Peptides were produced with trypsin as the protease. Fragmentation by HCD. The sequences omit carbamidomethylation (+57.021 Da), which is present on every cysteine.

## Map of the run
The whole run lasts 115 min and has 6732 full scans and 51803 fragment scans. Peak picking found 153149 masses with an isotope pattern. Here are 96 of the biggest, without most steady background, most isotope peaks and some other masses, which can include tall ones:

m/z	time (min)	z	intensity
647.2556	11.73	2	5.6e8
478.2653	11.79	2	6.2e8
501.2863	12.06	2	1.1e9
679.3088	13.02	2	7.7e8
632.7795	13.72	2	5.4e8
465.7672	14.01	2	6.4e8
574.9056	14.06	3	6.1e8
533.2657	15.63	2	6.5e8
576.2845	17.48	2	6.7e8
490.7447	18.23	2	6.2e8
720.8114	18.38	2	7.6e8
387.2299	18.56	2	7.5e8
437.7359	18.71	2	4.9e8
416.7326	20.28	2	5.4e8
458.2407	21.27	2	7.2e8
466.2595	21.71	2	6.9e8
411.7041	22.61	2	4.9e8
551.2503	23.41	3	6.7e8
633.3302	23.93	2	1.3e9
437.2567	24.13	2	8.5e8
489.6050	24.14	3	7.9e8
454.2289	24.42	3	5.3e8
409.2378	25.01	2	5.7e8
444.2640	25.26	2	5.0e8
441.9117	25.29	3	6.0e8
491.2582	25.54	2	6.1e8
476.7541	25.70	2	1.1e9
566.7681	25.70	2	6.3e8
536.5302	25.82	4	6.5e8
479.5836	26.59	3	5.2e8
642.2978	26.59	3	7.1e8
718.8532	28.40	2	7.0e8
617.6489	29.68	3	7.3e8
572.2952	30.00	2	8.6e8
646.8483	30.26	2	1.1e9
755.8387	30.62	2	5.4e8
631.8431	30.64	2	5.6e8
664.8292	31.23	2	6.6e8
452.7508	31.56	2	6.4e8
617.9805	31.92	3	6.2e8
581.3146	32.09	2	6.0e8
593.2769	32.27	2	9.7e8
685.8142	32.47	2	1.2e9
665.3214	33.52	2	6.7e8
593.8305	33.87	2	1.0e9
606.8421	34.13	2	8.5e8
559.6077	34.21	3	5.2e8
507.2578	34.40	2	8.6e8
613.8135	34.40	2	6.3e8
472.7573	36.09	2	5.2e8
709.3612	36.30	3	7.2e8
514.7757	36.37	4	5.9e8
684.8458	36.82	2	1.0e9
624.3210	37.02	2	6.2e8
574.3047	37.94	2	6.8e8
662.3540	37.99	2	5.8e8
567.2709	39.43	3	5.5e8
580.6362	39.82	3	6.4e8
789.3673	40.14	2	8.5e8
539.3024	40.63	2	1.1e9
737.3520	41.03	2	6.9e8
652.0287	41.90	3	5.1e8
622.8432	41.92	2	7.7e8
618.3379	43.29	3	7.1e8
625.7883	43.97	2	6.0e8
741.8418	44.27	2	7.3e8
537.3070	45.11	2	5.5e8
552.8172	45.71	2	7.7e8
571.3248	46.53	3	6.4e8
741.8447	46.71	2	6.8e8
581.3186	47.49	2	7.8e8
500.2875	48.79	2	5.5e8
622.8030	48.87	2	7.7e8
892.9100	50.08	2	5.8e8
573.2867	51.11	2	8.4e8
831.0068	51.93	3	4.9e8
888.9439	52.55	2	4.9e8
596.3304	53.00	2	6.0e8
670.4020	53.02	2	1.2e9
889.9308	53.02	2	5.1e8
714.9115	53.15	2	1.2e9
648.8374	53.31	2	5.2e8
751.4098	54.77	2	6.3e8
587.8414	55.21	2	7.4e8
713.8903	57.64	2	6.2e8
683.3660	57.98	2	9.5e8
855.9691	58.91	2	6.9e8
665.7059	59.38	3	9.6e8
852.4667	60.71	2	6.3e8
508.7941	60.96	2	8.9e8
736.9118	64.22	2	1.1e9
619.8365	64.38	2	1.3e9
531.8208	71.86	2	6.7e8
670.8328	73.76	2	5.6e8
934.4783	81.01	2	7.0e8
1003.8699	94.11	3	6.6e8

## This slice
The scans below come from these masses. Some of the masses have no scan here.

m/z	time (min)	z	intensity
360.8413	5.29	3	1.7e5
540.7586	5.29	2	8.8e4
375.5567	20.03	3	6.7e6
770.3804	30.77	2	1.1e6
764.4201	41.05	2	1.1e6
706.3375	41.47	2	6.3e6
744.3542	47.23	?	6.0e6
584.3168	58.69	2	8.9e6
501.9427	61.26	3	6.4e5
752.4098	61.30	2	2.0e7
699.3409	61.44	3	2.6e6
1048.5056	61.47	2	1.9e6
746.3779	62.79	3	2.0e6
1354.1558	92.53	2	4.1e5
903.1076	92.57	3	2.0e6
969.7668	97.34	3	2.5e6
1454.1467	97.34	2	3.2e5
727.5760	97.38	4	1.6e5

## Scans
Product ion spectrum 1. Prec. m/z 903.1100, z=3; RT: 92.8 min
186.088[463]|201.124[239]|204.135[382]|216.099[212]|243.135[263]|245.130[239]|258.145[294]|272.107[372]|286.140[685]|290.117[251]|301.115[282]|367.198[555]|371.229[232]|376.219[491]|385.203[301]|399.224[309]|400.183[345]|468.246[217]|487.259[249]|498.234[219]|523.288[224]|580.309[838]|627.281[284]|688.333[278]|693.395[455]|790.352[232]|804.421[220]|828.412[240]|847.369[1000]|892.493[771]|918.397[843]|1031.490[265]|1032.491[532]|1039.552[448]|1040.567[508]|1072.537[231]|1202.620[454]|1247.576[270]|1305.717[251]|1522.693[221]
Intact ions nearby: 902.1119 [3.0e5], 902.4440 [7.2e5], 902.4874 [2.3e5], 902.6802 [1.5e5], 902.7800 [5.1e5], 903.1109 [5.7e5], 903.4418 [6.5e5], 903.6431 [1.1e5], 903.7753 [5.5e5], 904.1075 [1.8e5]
Possible identities:
  IDGIVDAGSPFIEFSQLAGYEMYGK (confident)
Fragment assignments: 847.37: y7+ | 918.40: y8+ | 286.14: b3+ | 367.20: y3+ | 204.14: y2+ | 399.22: b4+ | 258.15: a3+ | 627.28: y5+ | 688.33: y12-H2O++ | 1031.49: y9+ | 243.14: internal-IE | 487.26: internal-PFIE | 828.41: b9+ | 245.13: internal-PF | 201.12: a2+ | 371.23: a4+ | 790.35: y6+ | 1072.54: b11+ | 1522.69: y13+ | 498.23: y4+ | 216.10: internal-SQ

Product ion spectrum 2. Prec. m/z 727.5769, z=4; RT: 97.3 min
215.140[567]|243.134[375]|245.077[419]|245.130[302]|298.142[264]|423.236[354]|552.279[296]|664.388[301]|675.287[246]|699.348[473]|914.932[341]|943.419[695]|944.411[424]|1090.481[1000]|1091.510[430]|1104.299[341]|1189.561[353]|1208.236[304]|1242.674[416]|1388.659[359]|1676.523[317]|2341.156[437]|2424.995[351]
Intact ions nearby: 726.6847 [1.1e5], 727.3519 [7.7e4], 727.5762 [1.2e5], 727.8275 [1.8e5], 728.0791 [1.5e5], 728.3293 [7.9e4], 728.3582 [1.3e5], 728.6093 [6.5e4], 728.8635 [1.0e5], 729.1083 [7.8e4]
Possible identities:
  TLSEEDVMSYSMFPTVFDEFETFR (probable)
Fragment assignments: 1090.48: y8+ | 943.42: y7+ | 215.14: b2+ | 699.35: y5+ | 245.08: internal-ED | 423.24: y3+ | 1189.56: y9+ | 245.13: internal-FP | 552.28: y4+ | 675.29: b6+

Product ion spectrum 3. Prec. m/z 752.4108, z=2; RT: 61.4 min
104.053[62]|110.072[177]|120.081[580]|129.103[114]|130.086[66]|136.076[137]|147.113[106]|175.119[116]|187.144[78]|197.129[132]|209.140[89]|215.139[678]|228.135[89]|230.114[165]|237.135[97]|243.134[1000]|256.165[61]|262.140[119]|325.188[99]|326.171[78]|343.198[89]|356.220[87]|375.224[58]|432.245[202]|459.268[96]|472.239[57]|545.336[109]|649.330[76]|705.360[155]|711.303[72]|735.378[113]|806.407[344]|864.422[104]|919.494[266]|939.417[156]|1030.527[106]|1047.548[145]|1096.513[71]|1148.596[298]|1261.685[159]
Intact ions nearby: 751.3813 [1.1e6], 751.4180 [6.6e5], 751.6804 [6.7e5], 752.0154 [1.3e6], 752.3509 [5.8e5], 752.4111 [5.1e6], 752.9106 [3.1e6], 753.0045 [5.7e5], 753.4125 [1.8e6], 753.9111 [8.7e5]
Possible identities:
  IEITQLTCLGLDK (confident)
Fragment assignments: 243.13: b2+ | 215.14: a2+ | 806.41: y7+ | 1148.60: y10+ | 919.49: y8+ | 432.25: y4+ | 230.11: internal-TQ | 1261.69: y11+ | 705.36: y6+ | 1047.55: y9+ | 262.14: y2+ | 129.10: y1-H2O+ | 545.34: y5+ | 147.11: y1+ | 1030.53: y9-NH3+ | 325.19: internal-ITQ-H2O | 343.20: internal-ITQ | 356.22: b3+ | 130.09: y1-NH3+ | 375.22: y3+ | 472.24: internal-EITQ

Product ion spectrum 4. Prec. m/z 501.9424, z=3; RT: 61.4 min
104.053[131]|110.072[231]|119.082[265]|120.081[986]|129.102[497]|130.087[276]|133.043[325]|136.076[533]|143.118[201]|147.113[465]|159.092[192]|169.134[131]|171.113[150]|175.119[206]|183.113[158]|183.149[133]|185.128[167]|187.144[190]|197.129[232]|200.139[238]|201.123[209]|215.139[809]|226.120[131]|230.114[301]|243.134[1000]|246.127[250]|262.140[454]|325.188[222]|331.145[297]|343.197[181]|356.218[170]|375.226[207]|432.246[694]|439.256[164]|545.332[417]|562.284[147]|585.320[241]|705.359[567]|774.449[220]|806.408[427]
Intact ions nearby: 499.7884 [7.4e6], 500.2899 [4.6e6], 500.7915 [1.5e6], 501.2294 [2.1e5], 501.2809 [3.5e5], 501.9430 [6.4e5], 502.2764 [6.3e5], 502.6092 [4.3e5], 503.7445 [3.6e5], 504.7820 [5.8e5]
The same neutral mass as scan 3, in a different charge state and at about the same time. The peaks in common include scan 3's b3+, y1+, y2+, y3+, y4+, y5+, y6+ and y7+.
Possible identities:
  IEITQLTCLGLDK (confident)
Fragment assignments: 243.13: b2+ | 215.14: a2+ | 432.25: y4+ | 705.36: y6+ | 129.10: y1-H2O+ | 147.11: y1+ | 262.14: y2+ | 806.41: y7+ | 545.33: y5+ | 133.04: Imm-C(cam) | 230.11: internal-TQ | 331.15: internal-CLG | 130.09: y1-NH3+ | 585.32: b5+ | 325.19: internal-ITQ-H2O | 375.23: y3+ | 143.12: internal-LG-CO | 343.20: internal-ITQ | 356.22: b3+ | 439.26: b4-H2O+ | 171.11: internal-LG

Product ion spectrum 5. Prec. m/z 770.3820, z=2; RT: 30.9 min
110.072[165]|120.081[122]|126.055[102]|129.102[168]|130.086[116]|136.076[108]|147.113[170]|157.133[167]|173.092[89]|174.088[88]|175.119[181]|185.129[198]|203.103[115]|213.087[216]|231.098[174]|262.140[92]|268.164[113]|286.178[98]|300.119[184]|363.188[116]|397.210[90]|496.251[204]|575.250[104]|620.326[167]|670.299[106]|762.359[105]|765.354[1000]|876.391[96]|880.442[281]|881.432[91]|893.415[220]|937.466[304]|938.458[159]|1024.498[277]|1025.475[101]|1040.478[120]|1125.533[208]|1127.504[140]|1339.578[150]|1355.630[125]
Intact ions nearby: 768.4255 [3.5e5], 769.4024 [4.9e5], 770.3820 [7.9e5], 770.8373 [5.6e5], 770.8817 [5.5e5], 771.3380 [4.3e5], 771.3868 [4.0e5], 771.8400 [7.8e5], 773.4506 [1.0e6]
Possible identities:
  IATETSGPYGSLTDK (confident)
Fragment assignments: 937.47: y9+ | 880.44: y8+ | 1024.50: y10+ | 1125.53: y11+ | 185.13: b2+ | 147.11: y1+ | 129.10: y1-H2O+ | 620.33: y6+ | 157.13: a2+ | 1355.63: y13+ | 130.09: y1-NH3+ | 363.19: y3+ | 268.16: b3-H2O+ | 136.08: Imm-Y | 286.18: b3+ | 262.14: y2+ | 397.21: b4-H2O+
Likely also present: NSPDSFQPGDYASR [z=2] - 175.12: y1+ | 496.25: y4+ | 765.35: y7+ | 893.42: y8+ | 1040.48: y9+

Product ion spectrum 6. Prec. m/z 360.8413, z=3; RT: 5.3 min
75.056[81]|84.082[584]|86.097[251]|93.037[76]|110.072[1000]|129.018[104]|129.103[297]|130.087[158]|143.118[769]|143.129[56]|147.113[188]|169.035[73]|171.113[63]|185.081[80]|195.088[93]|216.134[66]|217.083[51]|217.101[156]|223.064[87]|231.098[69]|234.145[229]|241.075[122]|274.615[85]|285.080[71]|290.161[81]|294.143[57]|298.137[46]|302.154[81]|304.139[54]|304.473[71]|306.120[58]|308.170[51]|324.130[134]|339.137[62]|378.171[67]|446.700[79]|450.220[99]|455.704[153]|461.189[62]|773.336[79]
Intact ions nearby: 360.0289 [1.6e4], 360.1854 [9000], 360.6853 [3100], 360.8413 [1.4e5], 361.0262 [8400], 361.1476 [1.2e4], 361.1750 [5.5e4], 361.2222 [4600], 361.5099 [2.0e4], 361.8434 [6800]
Possible identities:
  GIHGEHSESK (confident)
Fragment assignments: 110.07: Imm-H | 143.12: a2+ | 84.08: Imm-K-NH3 | 129.10: y1-H2O+ | 86.10: Imm-L/I | 234.15: y2+ | 147.11: y1+ | 130.09: y1-NH3+ | 217.10: y4-NH3++ | 455.70: y8++ | 324.13: internal-HGE | 450.22: y4+ | 195.09: internal-HG | 290.16: b3-H2O+ | 773.34: y7+ | 446.70: y8-H2O++ | 378.17: y7-H2O++ | 216.13: y2-H2O+ | 171.11: b2+ | 461.19: internal-HGEH | 306.12: internal-HGE-H2O | 294.14: y5++ | 304.14: y8+++ | 217.08: internal-SE | 308.17: b3+

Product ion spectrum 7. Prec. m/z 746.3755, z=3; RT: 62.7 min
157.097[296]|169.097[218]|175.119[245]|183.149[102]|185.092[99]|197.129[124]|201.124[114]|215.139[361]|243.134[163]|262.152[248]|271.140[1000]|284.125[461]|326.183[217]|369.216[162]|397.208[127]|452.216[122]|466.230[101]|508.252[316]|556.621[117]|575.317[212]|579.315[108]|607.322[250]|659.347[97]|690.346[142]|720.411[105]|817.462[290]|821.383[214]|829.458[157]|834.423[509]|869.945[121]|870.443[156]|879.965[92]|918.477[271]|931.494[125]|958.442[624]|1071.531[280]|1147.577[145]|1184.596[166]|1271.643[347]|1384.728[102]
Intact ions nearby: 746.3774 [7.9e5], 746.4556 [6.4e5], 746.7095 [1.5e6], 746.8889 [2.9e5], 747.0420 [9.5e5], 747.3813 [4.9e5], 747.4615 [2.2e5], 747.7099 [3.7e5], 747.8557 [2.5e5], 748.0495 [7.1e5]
Possible identities:
  GVNMPAPADISLIHMDAIESR (confident)
Fragment assignments: 271.14: b3+ | 958.44: y8+ | 834.42: y15++ | 284.13: internal-PAD | 215.14: internal-IE-CO | 1271.64: y11+ | 157.10: b2+ | 1071.53: y9+ | 918.48: y17++ | 262.15: y2+ | 175.12: y1+ | 169.10: internal-PA | 821.38: y7+ | 575.32: y5+ | 243.13: internal-IE | 870.44: y16++ 13C | 690.35: y6+ | 397.21: internal-PADI | 452.22: internal-PAPAD | 869.95: y16++ | 201.12: internal-IS | 1384.73: y12+

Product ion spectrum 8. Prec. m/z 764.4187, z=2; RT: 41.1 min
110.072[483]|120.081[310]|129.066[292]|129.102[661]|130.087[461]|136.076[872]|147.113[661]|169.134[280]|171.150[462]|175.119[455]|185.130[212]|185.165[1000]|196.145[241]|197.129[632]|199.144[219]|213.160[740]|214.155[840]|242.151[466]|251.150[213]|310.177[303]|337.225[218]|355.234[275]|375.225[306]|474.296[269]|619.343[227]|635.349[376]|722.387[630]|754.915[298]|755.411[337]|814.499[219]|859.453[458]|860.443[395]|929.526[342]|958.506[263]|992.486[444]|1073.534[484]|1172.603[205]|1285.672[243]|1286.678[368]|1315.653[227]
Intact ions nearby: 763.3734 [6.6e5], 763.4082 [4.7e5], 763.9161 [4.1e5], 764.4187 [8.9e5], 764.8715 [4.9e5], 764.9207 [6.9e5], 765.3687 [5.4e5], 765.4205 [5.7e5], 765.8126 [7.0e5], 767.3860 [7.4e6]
Possible identities:
  LVEEQDGGILVVEK (probable)
Fragment assignments: 185.17: a2+ | 213.16: b2+ | 129.10: y1-H2O+ | 147.11: y1+ | 130.09: y1-NH3+ | 929.53: y9+ | 755.41: precursor-H2O++ | 375.23: y3+ | 474.30: y4+ | 1315.65: y12+ | 814.50: y8+
Likely also present: QILVDVHSPSIYR [z=2] - 175.12: y1+ | 242.15: b2+ | 355.23: b3+ | 635.35: y5+ | 722.39: y6+ | 958.51: y8+ | 1073.53: y9+ | 1172.60: y10+

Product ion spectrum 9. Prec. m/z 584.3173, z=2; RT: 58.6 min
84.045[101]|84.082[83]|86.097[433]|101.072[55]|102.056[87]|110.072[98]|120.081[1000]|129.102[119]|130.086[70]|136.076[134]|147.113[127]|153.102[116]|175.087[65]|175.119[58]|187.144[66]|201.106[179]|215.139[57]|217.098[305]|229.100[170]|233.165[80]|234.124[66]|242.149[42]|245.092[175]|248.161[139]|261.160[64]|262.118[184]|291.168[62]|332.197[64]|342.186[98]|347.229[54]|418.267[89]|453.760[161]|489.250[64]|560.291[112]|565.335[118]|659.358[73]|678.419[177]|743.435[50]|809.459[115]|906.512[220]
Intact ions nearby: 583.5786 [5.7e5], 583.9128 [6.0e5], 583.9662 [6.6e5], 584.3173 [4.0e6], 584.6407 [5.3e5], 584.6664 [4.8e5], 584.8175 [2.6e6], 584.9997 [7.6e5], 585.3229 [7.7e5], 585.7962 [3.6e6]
Possible identities:
  FNPMLFAVTK (confident)
Fragment assignments: 120.08: Imm-F | 86.10: Imm-L/I | 906.51: y8+ | 262.12: b2+ | 201.11: internal-PM-CO | 678.42: y6+ | 245.09: b2-NH3+ | 229.10: internal-PM | 453.76: y8++ | 248.16: y2+ | 147.11: y1+ | 129.10: y1-H2O+ | 565.34: y5+ | 809.46: y7+ | 560.29: internal-PMLFA | 342.19: internal-PML | 418.27: y4+ | 84.08: Imm-K-NH3 | 233.17: internal-LF-CO | 659.36: internal-PMLFAV | 130.09: y1-NH3+ | 234.12: a2+ | 489.25: internal-PMLF | 261.16: internal-LF | 332.20: internal-LFA | 347.23: y3+

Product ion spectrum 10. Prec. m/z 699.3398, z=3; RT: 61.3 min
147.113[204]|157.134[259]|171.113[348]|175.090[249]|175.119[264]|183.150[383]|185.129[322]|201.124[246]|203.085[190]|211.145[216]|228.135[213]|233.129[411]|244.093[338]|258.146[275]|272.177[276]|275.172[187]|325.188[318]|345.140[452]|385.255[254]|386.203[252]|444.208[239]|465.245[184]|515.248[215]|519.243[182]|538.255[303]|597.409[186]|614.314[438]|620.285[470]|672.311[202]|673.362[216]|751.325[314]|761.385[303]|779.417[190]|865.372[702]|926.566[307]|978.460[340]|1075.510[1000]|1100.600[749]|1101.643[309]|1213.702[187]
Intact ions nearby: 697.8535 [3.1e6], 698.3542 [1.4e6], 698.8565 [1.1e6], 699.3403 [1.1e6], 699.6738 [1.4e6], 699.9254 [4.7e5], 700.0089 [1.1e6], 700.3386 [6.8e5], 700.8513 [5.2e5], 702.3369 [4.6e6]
Possible identities:
  AVTDQVFPYPLNMTDEQK (confident)
Fragment assignments: 1075.51: y9+ | 865.37: y7+ | 620.29: y5+ | 345.14: internal-TDQ | 614.31: b6+ | 183.15: internal-PL-CO | 171.11: b2+ | 978.46: y8+ | 244.09: internal-DQ | 325.19: internal-PLN | 751.33: y6+ | 538.26: y9++ | 761.39: b7+ | 258.15: y2-NH3+ | 386.20: y3-H2O+ | 201.12: internal-VT | 444.21: internal-VTDQ | 211.15: internal-PL | 515.25: b5+ | 228.14: internal-QV | 147.11: y1+ | 275.17: y2+ | 519.24: y4+

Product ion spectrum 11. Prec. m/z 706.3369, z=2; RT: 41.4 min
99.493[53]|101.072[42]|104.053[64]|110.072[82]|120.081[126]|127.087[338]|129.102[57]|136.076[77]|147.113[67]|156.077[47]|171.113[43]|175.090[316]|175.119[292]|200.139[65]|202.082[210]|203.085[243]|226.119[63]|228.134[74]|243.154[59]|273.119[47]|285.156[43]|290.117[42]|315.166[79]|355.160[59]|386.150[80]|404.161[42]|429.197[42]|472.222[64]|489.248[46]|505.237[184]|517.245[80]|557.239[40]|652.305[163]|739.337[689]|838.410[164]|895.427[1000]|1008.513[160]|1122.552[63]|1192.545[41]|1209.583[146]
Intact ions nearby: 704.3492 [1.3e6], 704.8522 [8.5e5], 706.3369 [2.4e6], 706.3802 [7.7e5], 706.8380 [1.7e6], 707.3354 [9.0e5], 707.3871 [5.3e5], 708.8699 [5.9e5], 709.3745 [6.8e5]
Possible identities:
  AMSNLGVSFGSADR (confident)
Fragment assignments: 895.43: y9+ | 739.34: y7+ | 175.09: a2+ | 175.12: y1+ | 203.09: b2+ | 202.08: internal-SN | 505.24: y5+ | 838.41: y8+ | 652.31: y6+ | 1008.51: y10+ | 1209.58: y12+ | 120.08: Imm-F | 386.15: b4-H2O+ | 517.25: b5+ | 315.17: internal-SNL | 228.13: internal-NL | 200.14: internal-NL-CO | 104.05: Imm-M | 1122.55: y11+ | 273.12: y2-NH3+ | 489.25: a5+ | 171.11: internal-LG | 285.16: internal-NLG | 290.12: b3+ | 404.16: b4+ | 557.24: b6-NH3+

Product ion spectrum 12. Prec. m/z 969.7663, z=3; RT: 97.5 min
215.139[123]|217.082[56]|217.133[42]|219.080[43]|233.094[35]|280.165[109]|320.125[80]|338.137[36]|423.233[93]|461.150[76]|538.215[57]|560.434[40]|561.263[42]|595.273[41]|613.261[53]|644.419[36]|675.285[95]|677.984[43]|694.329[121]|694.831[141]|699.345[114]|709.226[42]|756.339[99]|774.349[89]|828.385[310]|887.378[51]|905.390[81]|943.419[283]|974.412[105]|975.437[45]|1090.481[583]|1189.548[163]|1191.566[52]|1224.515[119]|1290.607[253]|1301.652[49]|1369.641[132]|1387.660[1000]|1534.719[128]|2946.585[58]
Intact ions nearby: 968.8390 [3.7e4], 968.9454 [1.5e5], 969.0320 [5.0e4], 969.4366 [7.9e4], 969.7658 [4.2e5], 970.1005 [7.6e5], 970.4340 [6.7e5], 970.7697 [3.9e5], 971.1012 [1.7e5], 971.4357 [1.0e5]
Same neutral mass as scan 2, at another charge and at about the same time. The peaks in common include that scan's b2+, b6+, y3+, y5+, y7+, y8+ and y9+.
Possible identities:
  TLSEEDVMSYSMFPTVFDEFETFR (confident)
Fragment assignments: 1387.66: y11+ | 1090.48: y8+ | 828.39: y6+ | 943.42: y7+ | 1290.61: y10+ | 1189.55: y9+ | 694.83: y11++ 13C | 1369.64: y11-H2O+ | 1534.72: y12+ | 215.14: b2+ | 694.33: y11++ | 1224.52: b11-H2O+ | 699.35: y5+ | 974.41: b9-H2O+ | 756.34: b7-H2O+ | 675.29: b6+ | 423.23: y3+ | 774.35: b7+ | 905.39: b8+ | 320.13: internal-SYS-H2O | 461.15: internal-SEED | 217.08: internal-SE | 887.38: b8-H2O+ | 219.08: internal-MS | 595.27: y9++ | 338.14: internal-SYS

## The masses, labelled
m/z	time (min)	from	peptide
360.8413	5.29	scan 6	GIHGEHSESK
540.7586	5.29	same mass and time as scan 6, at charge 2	GIHGEHSESK
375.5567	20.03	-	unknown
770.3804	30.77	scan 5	IATETSGPYGSLTDK
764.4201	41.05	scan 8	LVEEQDGGILVVEK
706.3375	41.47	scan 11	AMSNLGVSFGSADR
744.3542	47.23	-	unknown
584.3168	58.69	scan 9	FNPMLFAVTK
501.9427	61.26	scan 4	IEITQLTCLGLDK
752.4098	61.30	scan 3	IEITQLTCLGLDK
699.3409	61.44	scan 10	AVTDQVFPYPLNMTDEQK
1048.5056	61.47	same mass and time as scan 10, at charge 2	AVTDQVFPYPLNMTDEQK
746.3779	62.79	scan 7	GVNMPAPADISLIHMDAIESR
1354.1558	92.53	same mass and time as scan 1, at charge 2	IDGIVDAGSPFIEFSQLAGYEMYGK
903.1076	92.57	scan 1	IDGIVDAGSPFIEFSQLAGYEMYGK
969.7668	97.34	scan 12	TLSEEDVMSYSMFPTVFDEFETFR
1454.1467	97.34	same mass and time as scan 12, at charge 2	TLSEEDVMSYSMFPTVFDEFETFR
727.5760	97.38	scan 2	TLSEEDVMSYSMFPTVFDEFETFR